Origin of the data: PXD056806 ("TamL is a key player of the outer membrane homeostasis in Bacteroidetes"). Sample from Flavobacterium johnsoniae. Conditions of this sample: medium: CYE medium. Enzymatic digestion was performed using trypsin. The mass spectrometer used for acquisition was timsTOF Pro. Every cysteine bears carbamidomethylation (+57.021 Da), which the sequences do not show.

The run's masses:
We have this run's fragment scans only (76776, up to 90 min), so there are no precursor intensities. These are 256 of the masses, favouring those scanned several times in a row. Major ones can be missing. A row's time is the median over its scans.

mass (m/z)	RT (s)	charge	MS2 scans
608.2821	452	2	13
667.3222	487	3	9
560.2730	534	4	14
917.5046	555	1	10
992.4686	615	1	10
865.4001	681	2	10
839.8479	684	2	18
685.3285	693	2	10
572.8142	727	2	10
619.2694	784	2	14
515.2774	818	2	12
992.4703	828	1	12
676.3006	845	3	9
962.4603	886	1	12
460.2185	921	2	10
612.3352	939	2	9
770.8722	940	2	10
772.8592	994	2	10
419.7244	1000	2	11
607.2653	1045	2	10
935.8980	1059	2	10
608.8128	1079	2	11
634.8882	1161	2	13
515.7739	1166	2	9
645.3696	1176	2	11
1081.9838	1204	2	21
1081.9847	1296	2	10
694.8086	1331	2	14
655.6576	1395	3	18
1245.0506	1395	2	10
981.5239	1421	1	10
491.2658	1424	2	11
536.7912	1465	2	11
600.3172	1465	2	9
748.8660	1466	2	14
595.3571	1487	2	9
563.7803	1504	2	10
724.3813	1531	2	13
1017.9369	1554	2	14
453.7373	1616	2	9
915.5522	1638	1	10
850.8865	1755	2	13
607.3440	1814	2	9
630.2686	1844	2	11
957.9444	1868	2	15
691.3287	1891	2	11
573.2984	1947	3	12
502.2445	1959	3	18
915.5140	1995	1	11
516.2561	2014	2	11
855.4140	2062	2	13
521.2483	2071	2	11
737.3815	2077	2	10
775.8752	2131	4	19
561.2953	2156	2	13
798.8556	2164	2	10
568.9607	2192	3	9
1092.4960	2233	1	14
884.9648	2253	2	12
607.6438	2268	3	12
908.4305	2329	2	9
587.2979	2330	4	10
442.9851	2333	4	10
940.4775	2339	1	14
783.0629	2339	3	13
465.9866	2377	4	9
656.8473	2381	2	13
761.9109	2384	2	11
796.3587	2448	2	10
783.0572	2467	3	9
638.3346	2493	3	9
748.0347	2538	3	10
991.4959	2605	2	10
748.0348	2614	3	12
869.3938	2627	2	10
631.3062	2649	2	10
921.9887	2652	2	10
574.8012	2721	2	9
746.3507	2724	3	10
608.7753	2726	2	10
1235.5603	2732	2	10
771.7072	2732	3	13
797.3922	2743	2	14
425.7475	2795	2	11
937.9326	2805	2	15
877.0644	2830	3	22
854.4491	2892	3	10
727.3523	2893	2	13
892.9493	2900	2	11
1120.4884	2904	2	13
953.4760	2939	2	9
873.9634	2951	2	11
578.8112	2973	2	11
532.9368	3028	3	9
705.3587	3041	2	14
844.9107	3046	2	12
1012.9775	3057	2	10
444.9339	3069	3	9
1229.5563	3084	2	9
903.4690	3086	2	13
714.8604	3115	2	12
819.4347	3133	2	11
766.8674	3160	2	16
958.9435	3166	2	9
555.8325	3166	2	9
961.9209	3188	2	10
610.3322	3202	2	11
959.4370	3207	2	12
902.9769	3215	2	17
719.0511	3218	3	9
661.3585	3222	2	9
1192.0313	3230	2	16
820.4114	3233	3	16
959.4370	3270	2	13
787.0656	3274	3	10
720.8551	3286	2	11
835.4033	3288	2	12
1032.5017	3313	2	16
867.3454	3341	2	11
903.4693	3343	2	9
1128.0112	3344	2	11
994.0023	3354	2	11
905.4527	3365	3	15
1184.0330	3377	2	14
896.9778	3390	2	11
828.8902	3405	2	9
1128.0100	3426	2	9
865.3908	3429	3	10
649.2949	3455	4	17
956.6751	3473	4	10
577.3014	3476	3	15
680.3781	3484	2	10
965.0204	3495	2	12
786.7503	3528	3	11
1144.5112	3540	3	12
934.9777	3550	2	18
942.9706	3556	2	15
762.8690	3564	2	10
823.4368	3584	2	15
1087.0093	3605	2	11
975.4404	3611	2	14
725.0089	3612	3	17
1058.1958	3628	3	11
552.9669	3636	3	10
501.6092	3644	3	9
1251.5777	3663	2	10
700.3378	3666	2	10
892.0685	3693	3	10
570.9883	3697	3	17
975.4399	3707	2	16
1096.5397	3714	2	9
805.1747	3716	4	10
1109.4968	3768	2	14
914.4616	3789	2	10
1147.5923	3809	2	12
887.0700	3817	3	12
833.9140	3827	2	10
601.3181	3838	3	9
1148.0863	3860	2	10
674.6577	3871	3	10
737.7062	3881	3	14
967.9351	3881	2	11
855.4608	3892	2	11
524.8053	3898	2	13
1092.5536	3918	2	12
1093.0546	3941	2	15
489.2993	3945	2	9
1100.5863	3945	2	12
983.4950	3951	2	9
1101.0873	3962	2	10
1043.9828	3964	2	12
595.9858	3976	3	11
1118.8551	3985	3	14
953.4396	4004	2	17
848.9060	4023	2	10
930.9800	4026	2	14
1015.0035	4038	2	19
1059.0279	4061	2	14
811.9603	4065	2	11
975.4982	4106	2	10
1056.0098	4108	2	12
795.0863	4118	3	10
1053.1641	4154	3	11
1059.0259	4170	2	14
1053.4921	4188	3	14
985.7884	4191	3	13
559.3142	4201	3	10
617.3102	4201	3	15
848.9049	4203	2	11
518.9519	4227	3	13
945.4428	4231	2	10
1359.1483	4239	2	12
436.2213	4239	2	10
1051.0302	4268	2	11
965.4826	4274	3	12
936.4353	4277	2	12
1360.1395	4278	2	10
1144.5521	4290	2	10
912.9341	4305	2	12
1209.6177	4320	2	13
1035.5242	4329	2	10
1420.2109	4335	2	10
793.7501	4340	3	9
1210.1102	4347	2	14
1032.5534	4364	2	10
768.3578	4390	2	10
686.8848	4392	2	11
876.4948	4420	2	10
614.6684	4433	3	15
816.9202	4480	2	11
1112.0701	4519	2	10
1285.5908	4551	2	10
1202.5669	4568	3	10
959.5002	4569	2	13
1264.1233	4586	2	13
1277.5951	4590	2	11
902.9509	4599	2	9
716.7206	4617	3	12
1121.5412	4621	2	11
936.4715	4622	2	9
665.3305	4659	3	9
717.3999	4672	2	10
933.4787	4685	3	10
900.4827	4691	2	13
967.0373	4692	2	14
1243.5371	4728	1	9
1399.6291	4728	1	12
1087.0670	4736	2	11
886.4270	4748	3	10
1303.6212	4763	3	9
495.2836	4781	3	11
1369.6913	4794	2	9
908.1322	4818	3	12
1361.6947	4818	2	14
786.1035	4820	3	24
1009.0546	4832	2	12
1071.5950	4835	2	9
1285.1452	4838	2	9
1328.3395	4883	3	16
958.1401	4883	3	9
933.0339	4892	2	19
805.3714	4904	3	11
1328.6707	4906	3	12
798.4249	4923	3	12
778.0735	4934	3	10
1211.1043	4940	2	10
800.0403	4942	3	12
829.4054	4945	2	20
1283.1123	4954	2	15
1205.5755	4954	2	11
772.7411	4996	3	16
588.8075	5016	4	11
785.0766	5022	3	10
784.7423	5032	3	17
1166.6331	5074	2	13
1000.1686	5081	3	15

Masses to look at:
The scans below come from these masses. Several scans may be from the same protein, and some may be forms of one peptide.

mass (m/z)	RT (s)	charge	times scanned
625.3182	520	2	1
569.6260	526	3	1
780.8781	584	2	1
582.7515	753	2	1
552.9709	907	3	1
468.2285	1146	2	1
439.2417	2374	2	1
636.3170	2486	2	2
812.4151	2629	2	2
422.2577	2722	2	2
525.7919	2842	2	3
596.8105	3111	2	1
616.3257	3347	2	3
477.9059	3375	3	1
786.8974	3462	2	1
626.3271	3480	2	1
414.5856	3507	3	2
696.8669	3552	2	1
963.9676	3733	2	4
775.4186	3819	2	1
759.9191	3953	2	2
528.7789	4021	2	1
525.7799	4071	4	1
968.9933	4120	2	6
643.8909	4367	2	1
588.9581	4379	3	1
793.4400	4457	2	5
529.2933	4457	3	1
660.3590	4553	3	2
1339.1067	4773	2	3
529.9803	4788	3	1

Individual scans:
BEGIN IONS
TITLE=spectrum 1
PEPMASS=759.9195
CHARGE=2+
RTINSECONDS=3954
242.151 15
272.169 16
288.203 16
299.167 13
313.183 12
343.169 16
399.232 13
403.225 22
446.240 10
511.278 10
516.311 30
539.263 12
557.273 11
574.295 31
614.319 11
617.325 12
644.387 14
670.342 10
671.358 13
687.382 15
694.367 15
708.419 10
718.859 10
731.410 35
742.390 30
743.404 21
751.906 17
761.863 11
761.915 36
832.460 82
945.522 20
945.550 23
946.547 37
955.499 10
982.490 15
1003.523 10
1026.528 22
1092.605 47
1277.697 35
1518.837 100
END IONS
Candidate sequences: {"LQGQFITSQIDIR": 0.99}
Assignments: {"242.151": "b2", "288.203": "y2", "299.167": "b3", "403.225": "y3", "446.240": "GQFI internal", "516.311": "y4", "557.273": "b5-NH3", "574.295": "b5", "687.382": "b6", "694.367": "y12-H2O 2+", "731.410": "y6", "832.460": "y7", "945.550": "y8", "1003.523": "b9", "1092.605": "y9", "1277.697": "y11", "1518.837": "precursor"}

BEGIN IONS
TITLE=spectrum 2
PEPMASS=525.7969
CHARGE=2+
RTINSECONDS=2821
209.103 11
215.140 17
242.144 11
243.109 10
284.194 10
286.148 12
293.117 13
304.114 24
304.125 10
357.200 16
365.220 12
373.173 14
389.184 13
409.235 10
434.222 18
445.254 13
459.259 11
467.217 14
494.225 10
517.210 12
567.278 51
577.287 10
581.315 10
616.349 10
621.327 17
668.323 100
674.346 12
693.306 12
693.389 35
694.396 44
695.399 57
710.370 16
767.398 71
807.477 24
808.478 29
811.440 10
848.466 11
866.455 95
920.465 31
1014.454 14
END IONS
Candidate sequences: {"AIVVTSDFAK": 0.99}
Assignments: {"284.194": "b3", "304.114": "TSD internal", "365.220": "y3", "567.278": "y5", "668.323": "y6", "767.398": "y7", "848.466": "y8-H2O", "866.455": "y8"}

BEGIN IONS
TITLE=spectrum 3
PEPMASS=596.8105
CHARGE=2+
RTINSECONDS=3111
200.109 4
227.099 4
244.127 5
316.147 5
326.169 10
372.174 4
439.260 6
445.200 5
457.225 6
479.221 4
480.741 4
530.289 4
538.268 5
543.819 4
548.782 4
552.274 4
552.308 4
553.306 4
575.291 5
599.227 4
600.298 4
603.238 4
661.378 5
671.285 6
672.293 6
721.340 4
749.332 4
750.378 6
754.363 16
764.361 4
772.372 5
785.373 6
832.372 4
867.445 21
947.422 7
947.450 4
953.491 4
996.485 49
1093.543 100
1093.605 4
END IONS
Candidate sequences: {"VPEISDELYK": 0.99}
Assignments: {"326.169": "b3", "439.260": "b4", "538.268": "y9-H2O 2+", "552.308": "y4", "671.285": "PEISDE internal", "754.363": "y6", "867.445": "y7", "996.485": "y8", "1093.543": "y9"}

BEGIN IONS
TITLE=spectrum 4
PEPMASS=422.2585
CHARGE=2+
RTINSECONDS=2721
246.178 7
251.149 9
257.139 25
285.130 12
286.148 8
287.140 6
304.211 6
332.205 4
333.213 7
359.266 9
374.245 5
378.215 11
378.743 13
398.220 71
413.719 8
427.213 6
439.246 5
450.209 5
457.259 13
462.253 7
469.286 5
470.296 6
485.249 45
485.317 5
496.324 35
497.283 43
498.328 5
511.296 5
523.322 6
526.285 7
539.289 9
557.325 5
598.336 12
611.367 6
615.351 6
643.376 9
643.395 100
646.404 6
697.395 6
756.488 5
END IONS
Candidate sequences: {"SLFHLVK": 0.99}
Assignments: {"246.178": "y2", "251.149": "HL internal", "359.266": "y3", "378.743": "y6 2+", "398.220": "LFH internal", "457.259": "a4", "485.249": "b4", "496.324": "y4", "598.336": "b5", "643.395": "y5", "697.395": "b6", "756.488": "y6"}

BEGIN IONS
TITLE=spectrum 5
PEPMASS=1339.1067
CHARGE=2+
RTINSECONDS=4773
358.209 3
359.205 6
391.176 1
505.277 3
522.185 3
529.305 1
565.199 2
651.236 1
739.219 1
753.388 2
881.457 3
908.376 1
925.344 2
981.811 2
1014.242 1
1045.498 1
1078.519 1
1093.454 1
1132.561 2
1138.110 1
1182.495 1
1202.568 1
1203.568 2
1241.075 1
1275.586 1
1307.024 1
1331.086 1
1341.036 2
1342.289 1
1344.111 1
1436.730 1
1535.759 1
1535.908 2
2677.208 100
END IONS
Candidate sequences: {"NYEDFESWAVEDPTLQFTFPNK": 0.90}
Assignments: {"358.209": "y3", "505.277": "y4", "522.185": "b4", "651.236": "b5-H2O", "753.388": "y6", "881.457": "y7", "1078.519": "y18 2+", "1436.730": "y12", "1535.759": "y13", "2677.208": "precursor"}

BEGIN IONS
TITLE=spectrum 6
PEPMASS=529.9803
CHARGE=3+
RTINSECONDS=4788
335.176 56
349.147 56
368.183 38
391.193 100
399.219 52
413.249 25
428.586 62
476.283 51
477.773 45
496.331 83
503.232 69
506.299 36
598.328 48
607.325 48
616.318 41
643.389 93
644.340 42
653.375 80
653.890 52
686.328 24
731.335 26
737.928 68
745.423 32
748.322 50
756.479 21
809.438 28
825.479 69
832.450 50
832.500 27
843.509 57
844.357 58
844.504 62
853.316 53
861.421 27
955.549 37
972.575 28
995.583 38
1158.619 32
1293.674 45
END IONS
Compared with scan 4, the neutral mass is about 744.42 Da heavier. Recurring here: scan 4's y4, y5 and y6.
Candidate sequences: {"IGIYGIQSLFHLVK": 0.90}
Assignments: {"413.249": "y7-H2O 2+", "477.773": "y8-NH3 2+", "496.331": "y4", "643.389": "y5", "737.928": "y13 2+", "745.423": "b7", "756.479": "y6", "832.450": "b8", "843.509": "y7"}

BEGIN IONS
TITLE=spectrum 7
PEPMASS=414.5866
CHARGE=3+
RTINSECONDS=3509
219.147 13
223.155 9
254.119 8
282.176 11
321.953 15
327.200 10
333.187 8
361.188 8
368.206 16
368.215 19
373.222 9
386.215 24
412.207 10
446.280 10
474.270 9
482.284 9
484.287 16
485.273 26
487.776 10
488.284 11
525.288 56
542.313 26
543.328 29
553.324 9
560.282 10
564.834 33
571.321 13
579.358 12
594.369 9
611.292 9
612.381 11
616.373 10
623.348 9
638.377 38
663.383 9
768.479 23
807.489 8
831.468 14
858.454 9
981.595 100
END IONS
Candidate sequences: {"IFVNLIPNRR": 0.90}
Assignments: {"327.200": "VNL internal", "361.188": "FVN internal", "368.206": "PNR internal", "474.270": "b4", "525.288": "y4-NH3", "542.313": "y4", "564.834": "y9 2+", "638.377": "y5-NH3", "768.479": "y6", "981.595": "y8"}

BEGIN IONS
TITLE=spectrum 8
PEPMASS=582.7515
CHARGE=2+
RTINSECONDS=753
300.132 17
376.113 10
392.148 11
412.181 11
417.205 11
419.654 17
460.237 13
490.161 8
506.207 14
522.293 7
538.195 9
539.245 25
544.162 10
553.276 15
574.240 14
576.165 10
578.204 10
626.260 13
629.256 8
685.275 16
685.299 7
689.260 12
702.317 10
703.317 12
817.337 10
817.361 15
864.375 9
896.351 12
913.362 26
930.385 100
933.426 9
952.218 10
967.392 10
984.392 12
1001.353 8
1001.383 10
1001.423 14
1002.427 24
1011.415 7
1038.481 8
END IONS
Candidate sequences: {"YANNYDYNK": 0.99}
Assignments: {"300.132": "ANN internal", "539.245": "y4", "574.240": "precursor-NH3 2+", "626.260": "b5", "685.275": "y5-NH3", "702.317": "y5", "913.362": "y7-NH3", "930.385": "y7", "984.392": "y8-NH3", "1001.353": "b8-NH3", "1001.423": "y8"}

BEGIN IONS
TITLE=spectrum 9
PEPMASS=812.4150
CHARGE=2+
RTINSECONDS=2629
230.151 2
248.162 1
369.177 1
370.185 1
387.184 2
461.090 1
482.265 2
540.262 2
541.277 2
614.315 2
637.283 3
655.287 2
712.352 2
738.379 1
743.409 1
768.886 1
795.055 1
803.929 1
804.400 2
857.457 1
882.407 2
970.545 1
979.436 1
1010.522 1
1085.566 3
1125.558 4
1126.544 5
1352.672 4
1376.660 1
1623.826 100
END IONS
Candidate sequences: {"SLANIDKNLDYETK": 0.99}
Assignments: {"230.151": "y2-H2O", "248.162": "y2", "369.177": "b4-NH3", "482.265": "b5-NH3", "540.262": "y4", "614.315": "b6", "637.283": "y5-H2O", "655.287": "y5", "712.352": "y12 2+", "768.886": "y13 2+", "882.407": "y7", "1010.522": "y8", "1125.558": "y9", "1352.672": "y11", "1376.660": "b12"}

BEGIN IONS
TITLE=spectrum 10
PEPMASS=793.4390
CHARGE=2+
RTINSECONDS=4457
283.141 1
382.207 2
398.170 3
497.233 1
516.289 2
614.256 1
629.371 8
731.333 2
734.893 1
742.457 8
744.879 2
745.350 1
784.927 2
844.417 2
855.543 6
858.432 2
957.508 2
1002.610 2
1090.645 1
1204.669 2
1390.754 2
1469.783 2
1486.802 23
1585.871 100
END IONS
Candidate sequences: {"VPGQDSFIILNNIR": 0.99}
Assignments: {"283.141": "PGQ internal", "382.207": "b4", "398.170": "PGQD internal", "497.233": "b5", "516.289": "y4", "629.371": "y5", "731.333": "b7", "734.893": "y13-H2O 2+", "742.457": "y6", "784.927": "precursor-NH3 2+", "844.417": "b8", "855.543": "y7", "957.508": "b9", "1002.610": "y8", "1204.669": "y10", "1469.783": "y13-NH3", "1486.802": "y13", "1585.871": "precursor"}

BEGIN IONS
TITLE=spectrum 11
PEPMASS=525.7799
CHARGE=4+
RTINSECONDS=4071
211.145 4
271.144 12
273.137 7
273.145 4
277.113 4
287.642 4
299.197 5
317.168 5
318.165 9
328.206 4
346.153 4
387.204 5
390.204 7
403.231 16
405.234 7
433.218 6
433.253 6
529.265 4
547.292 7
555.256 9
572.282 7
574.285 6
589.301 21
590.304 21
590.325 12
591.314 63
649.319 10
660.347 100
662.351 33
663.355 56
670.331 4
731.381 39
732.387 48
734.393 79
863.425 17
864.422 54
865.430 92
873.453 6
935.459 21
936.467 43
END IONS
Candidate sequences: none found

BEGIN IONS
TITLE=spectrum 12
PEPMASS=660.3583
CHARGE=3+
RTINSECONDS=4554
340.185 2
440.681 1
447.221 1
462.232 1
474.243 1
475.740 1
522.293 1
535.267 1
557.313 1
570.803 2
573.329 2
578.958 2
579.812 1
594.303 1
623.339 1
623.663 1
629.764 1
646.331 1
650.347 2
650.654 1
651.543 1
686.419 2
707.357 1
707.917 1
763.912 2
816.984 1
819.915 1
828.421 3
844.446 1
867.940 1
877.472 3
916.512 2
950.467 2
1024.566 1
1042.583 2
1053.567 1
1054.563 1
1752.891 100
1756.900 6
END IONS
Candidate sequences: {"IIPELSWSHLEVLEASR": 0.99}
Assignments: {"340.185": "IPE internal", "462.232": "y4", "570.803": "y10 2+", "579.812": "b10-H2O 2+", "707.357": "y12 2+", "819.915": "y14-NH3 2+", "828.421": "y14 2+", "867.940": "y15-H2O 2+", "916.512": "y8", "1053.567": "y9", "1054.563": "y9 isotope", "1752.891": "y15"}

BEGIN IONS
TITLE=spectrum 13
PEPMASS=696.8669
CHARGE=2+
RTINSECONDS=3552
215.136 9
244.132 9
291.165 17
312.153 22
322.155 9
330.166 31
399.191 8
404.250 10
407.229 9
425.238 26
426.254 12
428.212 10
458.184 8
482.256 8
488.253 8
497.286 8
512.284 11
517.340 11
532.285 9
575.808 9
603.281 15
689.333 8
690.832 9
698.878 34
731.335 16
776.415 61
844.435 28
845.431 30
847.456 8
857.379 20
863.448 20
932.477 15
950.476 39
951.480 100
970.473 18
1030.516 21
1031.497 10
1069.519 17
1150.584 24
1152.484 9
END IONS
Candidate sequences: {"EISISSGSDILSGK": 0.99}
Assignments: {"215.136": "a2", "291.165": "y3", "312.153": "b3-H2O", "330.166": "b3", "404.250": "y4", "425.238": "b4-H2O", "517.340": "y5", "532.285": "y11 2+", "575.808": "y12 2+", "776.415": "y8", "845.431": "y9-H2O", "863.448": "y9", "932.477": "y10-H2O", "950.476": "y10", "1150.584": "y12"}

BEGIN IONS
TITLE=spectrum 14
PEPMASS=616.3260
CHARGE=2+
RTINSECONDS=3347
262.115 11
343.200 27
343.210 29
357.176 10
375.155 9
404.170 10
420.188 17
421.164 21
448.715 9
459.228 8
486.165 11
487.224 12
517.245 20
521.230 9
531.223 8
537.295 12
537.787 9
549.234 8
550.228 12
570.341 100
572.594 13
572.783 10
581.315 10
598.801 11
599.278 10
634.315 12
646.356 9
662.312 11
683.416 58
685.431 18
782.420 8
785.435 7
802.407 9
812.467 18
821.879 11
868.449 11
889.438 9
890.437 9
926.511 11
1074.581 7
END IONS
Candidate sequences: {"TGFNEINLPAR": 0.99}
Assignments: {"343.210": "y3", "357.176": "NEI internal", "420.188": "b4", "531.223": "b5-H2O", "537.295": "y9 2+", "549.234": "b5", "570.341": "y5", "662.312": "b6", "683.416": "y6", "812.467": "y7", "889.438": "b8", "890.437": "b8 isotope", "926.511": "y8"}

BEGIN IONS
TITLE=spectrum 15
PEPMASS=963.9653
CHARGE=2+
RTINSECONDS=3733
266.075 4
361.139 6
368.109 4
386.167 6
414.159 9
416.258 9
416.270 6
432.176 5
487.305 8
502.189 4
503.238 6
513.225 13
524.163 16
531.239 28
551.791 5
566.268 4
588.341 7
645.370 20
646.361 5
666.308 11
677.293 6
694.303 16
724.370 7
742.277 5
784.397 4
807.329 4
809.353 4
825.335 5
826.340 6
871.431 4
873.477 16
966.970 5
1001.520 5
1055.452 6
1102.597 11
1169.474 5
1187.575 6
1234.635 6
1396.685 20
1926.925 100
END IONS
Candidate sequences: {"SDGTAVYMTQDIGTAIQR": 0.99}
Assignments: {"361.139": "b4", "414.159": "b5-H2O", "416.258": "y3", "432.176": "b5", "487.305": "y4", "513.225": "b6-H2O", "531.239": "b6", "551.791": "y10 2+", "588.341": "y5", "645.370": "y6", "666.308": "a7", "694.303": "b7", "807.329": "b8-H2O", "825.335": "b8", "873.477": "y8", "1001.520": "y9", "1102.597": "y10", "1169.474": "b11", "1396.685": "y12", "1926.925": "precursor"}

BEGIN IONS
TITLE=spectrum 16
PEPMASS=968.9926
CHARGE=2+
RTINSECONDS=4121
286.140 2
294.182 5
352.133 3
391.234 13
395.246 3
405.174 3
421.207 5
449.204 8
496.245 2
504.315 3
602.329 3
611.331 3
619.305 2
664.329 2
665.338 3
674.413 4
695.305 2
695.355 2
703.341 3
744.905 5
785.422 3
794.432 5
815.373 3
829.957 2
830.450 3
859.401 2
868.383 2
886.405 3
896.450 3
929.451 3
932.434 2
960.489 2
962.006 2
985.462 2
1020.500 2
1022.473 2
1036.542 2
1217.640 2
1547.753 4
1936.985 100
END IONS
Candidate sequences: {"YDAVVATYHDQGLIPFK": 0.99}
Assignments: {"286.140": "DAV internal", "294.182": "y2", "391.234": "y3", "421.207": "a4", "449.204": "b4", "504.315": "y4", "619.305": "b6", "674.413": "y6", "695.355": "y12 2+", "744.905": "y13 2+", "785.422": "y14-H2O 2+", "794.432": "y14 2+", "829.957": "y15 2+", "960.489": "precursor-NH3 2+", "1036.542": "y9-H2O", "1217.640": "y10", "1936.985": "precursor"}

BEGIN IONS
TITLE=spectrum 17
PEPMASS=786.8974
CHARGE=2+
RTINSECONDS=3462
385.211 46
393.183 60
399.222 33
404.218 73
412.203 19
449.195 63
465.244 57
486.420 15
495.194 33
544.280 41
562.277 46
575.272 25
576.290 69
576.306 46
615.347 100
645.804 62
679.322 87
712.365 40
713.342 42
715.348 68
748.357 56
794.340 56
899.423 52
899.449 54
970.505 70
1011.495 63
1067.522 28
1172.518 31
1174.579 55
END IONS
Candidate sequences: {"IAVDYLWHGNADAK": 0.90}
Assignments: {"399.222": "b4", "404.218": "y4", "544.280": "b5-H2O", "562.277": "b5", "575.272": "y6", "576.290": "b10-H2O 2+", "1011.495": "y9", "1174.579": "y10"}

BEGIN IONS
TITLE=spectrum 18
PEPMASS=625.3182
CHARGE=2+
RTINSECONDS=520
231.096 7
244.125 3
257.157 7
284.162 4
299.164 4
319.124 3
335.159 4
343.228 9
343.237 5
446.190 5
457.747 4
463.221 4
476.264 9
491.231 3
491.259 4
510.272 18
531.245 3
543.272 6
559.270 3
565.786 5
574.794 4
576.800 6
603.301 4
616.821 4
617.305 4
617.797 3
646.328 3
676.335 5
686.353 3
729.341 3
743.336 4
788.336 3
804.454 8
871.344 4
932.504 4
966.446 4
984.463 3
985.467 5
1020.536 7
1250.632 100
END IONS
Candidate sequences: {"TESQKAEDLTK": 0.99}
Assignments: {"231.096": "b2", "343.237": "y3-H2O", "446.190": "b4", "457.747": "y8-H2O 2+", "476.264": "y4", "510.272": "y9 2+", "565.786": "y10-H2O 2+", "574.794": "y10 2+", "804.454": "y7", "932.504": "y8", "984.463": "b9-H2O"}

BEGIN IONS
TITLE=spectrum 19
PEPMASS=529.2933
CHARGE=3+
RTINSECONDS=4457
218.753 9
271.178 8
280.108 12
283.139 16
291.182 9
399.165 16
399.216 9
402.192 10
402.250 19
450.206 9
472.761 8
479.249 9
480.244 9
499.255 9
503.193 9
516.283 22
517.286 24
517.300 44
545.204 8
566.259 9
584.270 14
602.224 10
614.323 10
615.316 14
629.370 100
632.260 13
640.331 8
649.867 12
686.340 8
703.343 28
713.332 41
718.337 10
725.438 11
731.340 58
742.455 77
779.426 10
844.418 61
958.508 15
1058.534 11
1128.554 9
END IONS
The same neutral mass as scan 10, at another charge and at about the same time. Shared peaks include scan 10's b7, b8, y4, y5 and y6.
Candidate sequences: {"VPGQDSFIILNNIR": 0.90}
Assignments: {"271.178": "y2-NH3", "283.139": "PGQ internal", "402.250": "y3", "499.255": "y4-NH3", "516.283": "y4", "566.259": "b6-H2O", "584.270": "b6", "629.370": "y5", "703.343": "a7", "713.332": "b7-H2O", "725.438": "y6-NH3", "731.340": "b7", "742.455": "y6", "844.418": "b8"}

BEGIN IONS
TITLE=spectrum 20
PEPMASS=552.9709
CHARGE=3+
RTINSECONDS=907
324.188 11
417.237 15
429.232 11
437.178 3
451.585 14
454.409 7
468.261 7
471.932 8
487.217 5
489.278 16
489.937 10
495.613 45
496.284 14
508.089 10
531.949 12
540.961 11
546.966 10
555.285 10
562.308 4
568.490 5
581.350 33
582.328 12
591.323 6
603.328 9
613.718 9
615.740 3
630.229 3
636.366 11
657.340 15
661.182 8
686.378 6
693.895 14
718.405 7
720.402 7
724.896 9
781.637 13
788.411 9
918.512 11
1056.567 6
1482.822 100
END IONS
Candidate sequences: {"SSPNTNKPLHLGHVR": 0.85, "another sequence or form": 0.15}
Assignments: {"468.261": "y4", "487.217": "b5", "546.966": "precursor-H2O 3+", "555.285": "PNTNK internal", "581.350": "y5", "636.366": "y11 2+", "718.405": "y6", "1482.822": "y13"}

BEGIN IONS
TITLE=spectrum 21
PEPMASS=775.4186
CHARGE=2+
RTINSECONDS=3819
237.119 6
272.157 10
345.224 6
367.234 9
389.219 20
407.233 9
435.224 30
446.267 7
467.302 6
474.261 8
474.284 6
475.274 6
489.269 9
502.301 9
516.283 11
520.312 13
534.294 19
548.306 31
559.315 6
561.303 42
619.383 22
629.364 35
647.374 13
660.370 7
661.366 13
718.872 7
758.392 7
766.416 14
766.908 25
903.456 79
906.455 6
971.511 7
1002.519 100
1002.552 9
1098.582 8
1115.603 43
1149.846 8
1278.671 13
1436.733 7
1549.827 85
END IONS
Candidate sequences: {"IGTYLVENVSEVAR": 0.99}
Assignments: {"272.157": "b3", "345.224": "y3", "435.224": "b4", "474.261": "y4", "520.312": "a5", "548.306": "b5", "561.303": "y5", "619.383": "a6", "629.364": "b6-H2O", "647.374": "b6", "660.370": "y6", "718.872": "y13 2+", "766.416": "precursor-H2O 2+", "766.908": "precursor-NH3 2+", "903.456": "y8", "971.511": "b9-H2O", "1002.519": "y9", "1098.582": "y10-NH3", "1115.603": "y10", "1278.671": "y11", "1436.733": "y13", "1549.827": "precursor"}

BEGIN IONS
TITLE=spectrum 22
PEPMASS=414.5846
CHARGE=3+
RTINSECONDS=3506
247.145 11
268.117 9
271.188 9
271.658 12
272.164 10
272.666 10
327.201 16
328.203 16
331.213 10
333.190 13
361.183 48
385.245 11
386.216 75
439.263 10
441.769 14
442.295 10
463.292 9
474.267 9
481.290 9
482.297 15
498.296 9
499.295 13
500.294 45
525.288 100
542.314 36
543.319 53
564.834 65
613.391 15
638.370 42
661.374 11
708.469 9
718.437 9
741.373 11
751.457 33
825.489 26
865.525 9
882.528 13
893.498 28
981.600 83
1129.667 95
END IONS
The same precursor as scan 7 and at about the same time. Recurring here: that scan's b4, y4, y8 and y9 2+.
Candidate sequences: {"IFVNLIPNRR": 0.90}
Assignments: {"247.145": "FV internal", "271.658": "y4 2+", "327.201": "VNL internal", "328.203": "y5 2+", "441.769": "y7 2+", "474.267": "b4", "481.290": "IPNR internal", "525.288": "y4-NH3", "542.314": "y4", "564.834": "y9 2+", "638.370": "y5-NH3", "751.457": "y6-NH3", "882.528": "y7", "981.600": "y8"}

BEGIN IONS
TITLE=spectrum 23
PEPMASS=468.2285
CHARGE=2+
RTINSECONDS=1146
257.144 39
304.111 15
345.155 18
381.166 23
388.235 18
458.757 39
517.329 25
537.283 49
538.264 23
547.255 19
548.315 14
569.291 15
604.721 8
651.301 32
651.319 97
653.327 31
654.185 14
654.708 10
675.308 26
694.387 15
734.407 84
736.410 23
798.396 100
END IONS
Candidate sequences: {"HFNFNTR": 0.98}
Assignments: {"257.144": "a2", "381.166": "b6 2+", "537.283": "y4", "651.319": "y5", "798.396": "y6"}

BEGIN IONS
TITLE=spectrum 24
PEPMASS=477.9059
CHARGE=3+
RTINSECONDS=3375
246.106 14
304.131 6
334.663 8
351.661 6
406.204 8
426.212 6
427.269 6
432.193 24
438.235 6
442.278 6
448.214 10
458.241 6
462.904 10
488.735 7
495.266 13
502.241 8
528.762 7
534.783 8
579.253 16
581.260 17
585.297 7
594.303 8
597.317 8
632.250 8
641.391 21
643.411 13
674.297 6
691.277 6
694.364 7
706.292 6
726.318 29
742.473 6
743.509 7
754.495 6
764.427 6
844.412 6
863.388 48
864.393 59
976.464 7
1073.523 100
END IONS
Candidate sequences: {"TSGIPIHFMSEGR": 0.99}
Assignments: {"246.106": "b3", "432.193": "y7 2+", "438.235": "b5-H2O", "448.214": "y4", "488.735": "y8 2+", "495.266": "PIHF internal", "579.253": "y5", "726.318": "y6", "976.464": "y8", "1073.523": "y9"}

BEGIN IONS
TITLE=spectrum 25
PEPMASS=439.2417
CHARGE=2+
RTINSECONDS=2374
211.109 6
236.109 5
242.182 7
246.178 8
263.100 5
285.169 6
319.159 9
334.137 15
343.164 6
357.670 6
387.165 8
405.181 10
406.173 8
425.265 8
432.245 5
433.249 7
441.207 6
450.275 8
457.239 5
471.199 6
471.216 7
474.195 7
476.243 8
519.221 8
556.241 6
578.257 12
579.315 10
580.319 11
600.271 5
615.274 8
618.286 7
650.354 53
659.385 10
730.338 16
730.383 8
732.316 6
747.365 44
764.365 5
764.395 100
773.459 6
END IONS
Candidate sequences: {"LNAFDAVK": 0.99}
Assignments: {"211.109": "b2-NH3", "432.245": "y4", "579.315": "y5", "615.274": "b6-NH3", "650.354": "y6", "747.365": "y7-NH3", "764.395": "y7"}

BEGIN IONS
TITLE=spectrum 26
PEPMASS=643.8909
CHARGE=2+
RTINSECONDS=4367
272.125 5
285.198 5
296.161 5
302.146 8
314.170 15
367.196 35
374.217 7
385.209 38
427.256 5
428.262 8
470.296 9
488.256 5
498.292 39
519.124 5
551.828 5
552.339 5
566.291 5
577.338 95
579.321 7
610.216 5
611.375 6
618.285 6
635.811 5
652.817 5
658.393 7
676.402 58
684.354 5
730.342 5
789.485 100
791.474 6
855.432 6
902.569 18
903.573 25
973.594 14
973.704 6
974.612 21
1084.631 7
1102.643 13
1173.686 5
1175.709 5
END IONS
Candidate sequences: {"IAEAILVPIYGK": 0.99}
Assignments: {"272.125": "AEA internal", "296.161": "b3-H2O", "314.170": "b3", "367.196": "y3", "385.209": "b4", "427.256": "EAIL internal", "470.296": "a5", "498.292": "b5", "551.828": "y10 2+", "577.338": "y5", "611.375": "b6", "676.402": "y6", "789.485": "y7", "902.569": "y8", "1084.631": "y10-H2O", "1102.643": "y10", "1173.686": "y11"}

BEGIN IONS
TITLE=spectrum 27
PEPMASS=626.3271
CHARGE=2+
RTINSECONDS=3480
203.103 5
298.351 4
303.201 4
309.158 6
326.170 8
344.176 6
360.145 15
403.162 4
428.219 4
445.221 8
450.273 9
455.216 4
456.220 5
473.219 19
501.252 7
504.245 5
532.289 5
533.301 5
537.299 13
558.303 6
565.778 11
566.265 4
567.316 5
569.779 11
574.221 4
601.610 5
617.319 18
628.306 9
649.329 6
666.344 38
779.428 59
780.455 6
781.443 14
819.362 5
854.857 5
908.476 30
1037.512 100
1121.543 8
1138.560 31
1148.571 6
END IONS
Candidate sequences: {"LTEELESFGVK": 0.99}
Assignments: {"303.201": "y3", "326.170": "b3-H2O", "344.176": "b3", "450.273": "y4", "455.216": "b4-H2O", "473.219": "b4", "537.299": "y5", "569.779": "y10 2+", "617.319": "precursor-H2O 2+", "649.329": "y6-NH3", "666.344": "y6", "779.428": "y7", "908.476": "y8", "1037.512": "y9", "1121.543": "y10-NH3", "1138.560": "y10"}

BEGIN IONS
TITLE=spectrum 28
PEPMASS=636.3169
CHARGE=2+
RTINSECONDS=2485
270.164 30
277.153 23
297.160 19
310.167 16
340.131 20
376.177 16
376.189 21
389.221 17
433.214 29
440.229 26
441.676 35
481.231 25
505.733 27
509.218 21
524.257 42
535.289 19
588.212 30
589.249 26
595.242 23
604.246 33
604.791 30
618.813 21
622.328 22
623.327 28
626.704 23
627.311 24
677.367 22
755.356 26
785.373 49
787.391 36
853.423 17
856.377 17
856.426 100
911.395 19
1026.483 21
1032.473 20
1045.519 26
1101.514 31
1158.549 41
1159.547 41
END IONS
Candidate sequences: {"IGGSTAYVFNDK": 0.99}
Assignments: {"297.160": "b4-H2O", "376.177": "y3", "622.328": "y5", "627.311": "precursor-H2O 2+", "785.373": "y6", "856.426": "y7", "1026.483": "y9-H2O", "1101.514": "y10", "1158.549": "y11", "1159.547": "y11 isotope"}

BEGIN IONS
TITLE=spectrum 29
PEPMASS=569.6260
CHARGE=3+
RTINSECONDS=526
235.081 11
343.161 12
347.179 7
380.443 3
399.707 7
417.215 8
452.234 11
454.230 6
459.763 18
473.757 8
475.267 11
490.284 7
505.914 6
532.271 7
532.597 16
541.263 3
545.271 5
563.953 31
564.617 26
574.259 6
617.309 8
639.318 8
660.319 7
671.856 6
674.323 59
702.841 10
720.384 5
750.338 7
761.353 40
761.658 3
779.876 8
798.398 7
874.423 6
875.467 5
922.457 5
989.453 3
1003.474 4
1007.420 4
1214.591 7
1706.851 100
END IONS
Candidate sequences: {"INHKPNELSGGEQQR": 0.99}
Assignments: {"347.179": "b3-H2O", "417.215": "b7 2+", "454.230": "PNEL internal", "473.757": "b8 2+", "541.263": "PNELS internal", "563.953": "precursor-NH3 3+", "617.309": "y5", "674.323": "y6", "702.841": "b13 2+", "761.353": "y7", "874.423": "y8", "1003.474": "y9", "1214.591": "y11", "1706.851": "precursor"}

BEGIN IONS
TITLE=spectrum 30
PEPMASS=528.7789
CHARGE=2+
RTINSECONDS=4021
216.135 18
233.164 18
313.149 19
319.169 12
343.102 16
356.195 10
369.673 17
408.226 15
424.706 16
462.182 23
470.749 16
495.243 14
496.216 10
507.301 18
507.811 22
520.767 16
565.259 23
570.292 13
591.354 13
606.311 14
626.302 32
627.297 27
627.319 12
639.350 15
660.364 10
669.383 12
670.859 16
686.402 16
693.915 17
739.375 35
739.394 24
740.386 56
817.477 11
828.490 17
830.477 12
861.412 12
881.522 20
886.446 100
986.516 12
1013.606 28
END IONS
Candidate sequences: {"AVFLMSNFK": 0.99}
Assignments: {"408.226": "y3", "626.302": "y5", "739.375": "y6", "886.446": "y7"}

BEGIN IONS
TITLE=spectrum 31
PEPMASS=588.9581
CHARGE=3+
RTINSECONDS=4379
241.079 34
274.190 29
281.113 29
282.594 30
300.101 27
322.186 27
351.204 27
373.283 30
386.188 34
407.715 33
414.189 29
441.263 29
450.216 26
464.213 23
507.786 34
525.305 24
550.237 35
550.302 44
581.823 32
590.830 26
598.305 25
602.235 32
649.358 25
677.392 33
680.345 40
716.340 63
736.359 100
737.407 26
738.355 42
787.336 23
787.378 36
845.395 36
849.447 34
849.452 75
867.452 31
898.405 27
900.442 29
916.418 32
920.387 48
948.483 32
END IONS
Candidate sequences: {"ETKEDLEALGEDIFR": 0.90}
Assignments: {"322.186": "y2", "414.189": "b7-H2O 2+", "550.302": "y4", "716.340": "b6", "736.359": "y6", "787.378": "b14-NH3 2+", "845.395": "b7", "849.447": "y7", "898.405": "b8-H2O", "916.418": "b8"}

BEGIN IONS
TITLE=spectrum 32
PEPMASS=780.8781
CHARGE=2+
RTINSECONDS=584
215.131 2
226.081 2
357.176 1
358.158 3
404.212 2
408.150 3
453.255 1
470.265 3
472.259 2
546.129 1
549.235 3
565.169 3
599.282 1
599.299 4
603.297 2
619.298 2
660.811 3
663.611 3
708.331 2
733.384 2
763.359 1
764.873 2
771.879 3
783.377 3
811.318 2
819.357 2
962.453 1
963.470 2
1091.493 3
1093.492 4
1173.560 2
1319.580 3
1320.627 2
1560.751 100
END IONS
Candidate sequences: {"LQDIENDNSKQEK": 0.90}
Assignments: {"357.176": "b3", "404.212": "y3", "470.265": "b4", "599.299": "b5", "733.384": "y6", "771.879": "precursor-H2O 2+", "962.453": "y8", "1091.493": "y9", "1560.751": "precursor"}

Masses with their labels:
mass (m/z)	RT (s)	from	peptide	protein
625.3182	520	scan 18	TESQKAEDLTK	methylmalonyl-CoA mutase (A5FP21)
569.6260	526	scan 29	INHKPNELSGGEQQR	Lipoprotein-releasing system ATP-binding protein (A0A1M5P2C2)
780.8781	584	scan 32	LQDIENDNSKQEK	Lipoprotein-releasing system ATP-binding protein (A0A1M5P2C2)
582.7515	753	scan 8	YANNYDYNK	Acyl-CoA reductase (A5FH29)
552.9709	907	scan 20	SSPNTNKPLHLGHVR	argS
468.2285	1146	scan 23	HFNFNTR	DUF4421 domain-containing protein (A0A1M5RFH8)
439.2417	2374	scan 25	LNAFDAVK	Polyketide cyclase / dehydrase and lipid transport (A0A1M5J055)
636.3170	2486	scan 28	IGGSTAYVFNDK	DUF4421 domain-containing protein (A0A1M5RFH8)
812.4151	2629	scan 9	SLANIDKNLDYETK	Polyketide cyclase / dehydrase and lipid transport (A0A1M5J055)
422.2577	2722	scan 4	SLFHLVK	3-hydroxyacyl-CoA dehydrogenase, NAD-binding (A5FAL7)
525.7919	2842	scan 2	AIVVTSDFAK	Hydroxymethylglutaryl-CoA synthase (A0A1M5S6V0)
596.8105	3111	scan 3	VPEISDELYK	3-hydroxyacyl-CoA dehydrogenase, NAD-binding (A5FAL7)
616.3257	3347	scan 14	TGFNEINLPAR	Aspartate ammonia-lyase (A0A1M5MI42)
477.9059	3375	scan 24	TSGIPIHFMSEGR	3-hydroxyacyl-CoA dehydrogenase, NAD-binding (A5FAL7)
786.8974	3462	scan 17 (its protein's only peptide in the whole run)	IAVDYLWHGNADAK	cellulase (A5FL64) (rests on one peptide)
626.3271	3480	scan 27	LTEELESFGVK	Na+/H+-dicarboxylate symporter (A0A1M5ID23)
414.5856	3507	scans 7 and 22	IFVNLIPNRR	DUF4421 domain-containing protein (A0A1M5RFH8)
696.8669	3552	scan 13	EISISSGSDILSGK	Polyketide cyclase / dehydrase and lipid transport (A0A1M5J055)
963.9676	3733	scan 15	SDGTAVYMTQDIGTAIQR	argS
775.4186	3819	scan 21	IGTYLVENVSEVAR	argS
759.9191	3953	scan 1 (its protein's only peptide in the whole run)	LQGQFITSQIDIR	histidine kinase (A5FD80) (rests on one peptide)
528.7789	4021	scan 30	AVFLMSNFK	Acyl-CoA reductase (A5FH29)
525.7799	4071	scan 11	unknown	-
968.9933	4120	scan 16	YDAVVATYHDQGLIPFK	4-hydroxythreonine-4-phosphate dehydrogenase (A5FM92)
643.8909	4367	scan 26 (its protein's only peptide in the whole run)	IAEAILVPIYGK	Hypothetical lipoprotein (A5FGG2) (rests on one peptide)
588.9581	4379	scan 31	ETKEDLEALGEDIFR	Acyl-CoA reductase (A5FH29)
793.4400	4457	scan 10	VPGQDSFIILNNIR	3-hydroxyacyl-CoA dehydrogenase, NAD-binding (A5FAL7)
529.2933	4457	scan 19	VPGQDSFIILNNIR	3-hydroxyacyl-CoA dehydrogenase, NAD-binding (A5FAL7)
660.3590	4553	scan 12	IIPELSWSHLEVLEASR	Polyketide cyclase / dehydrase and lipid transport (A0A1M5J055)
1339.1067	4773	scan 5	NYEDFESWAVEDPTLQFTFPNK	Polyketide cyclase / dehydrase and lipid transport (A0A1M5J055)
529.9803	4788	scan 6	IGIYGIQSLFHLVK	3-hydroxyacyl-CoA dehydrogenase, NAD-binding (A5FAL7)

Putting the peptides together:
- Scans 3, 4, 6, 10, 19 and 24: 5 peptides of 3-hydroxyacyl-CoA dehydrogenase, NAD-binding (Fjoh_4753, A5FAL7). These scans cover residues 136-148, 213-226, 376-385 and 459-472 of its 796 residues.
- Scans 5, 9, 12, 13 and 25: 5 peptides of Polyketide cyclase / dehydrase and lipid transport (SAMN05444388_102329, A0A1M5J055). These scans cover residues 53-74, 164-177, 257-278 and 304-320 of its 393 residues.
- Scans 7, 22, 23 and 28: 3 peptides of DUF4421 domain-containing protein (SAMN05444388_108129, A0A1M5RFH8). These scans cover residues 60-69, 103-109 and 146-157 of its 312 residues.
- Scans 8, 30 and 31: 3 peptides of Acyl-CoA reductase (Fjoh_2463, A5FH29). These scans cover residues 200-214 and 253-270 of its 354 residues.
- Scans 15, 20 and 21: 3 peptides of Arginine--tRNA ligase (argS, A5FND6). These scans cover residues 61-74, 121-135 and 323-340 of its 592 residues.
- Scans 29 and 32: 2 peptides of Lipoprotein-releasing system ATP-binding protein (SAMN05444388_105198, A0A1M5P2C2). These scans cover residues 71-83 and 206-220 of its 292 residues.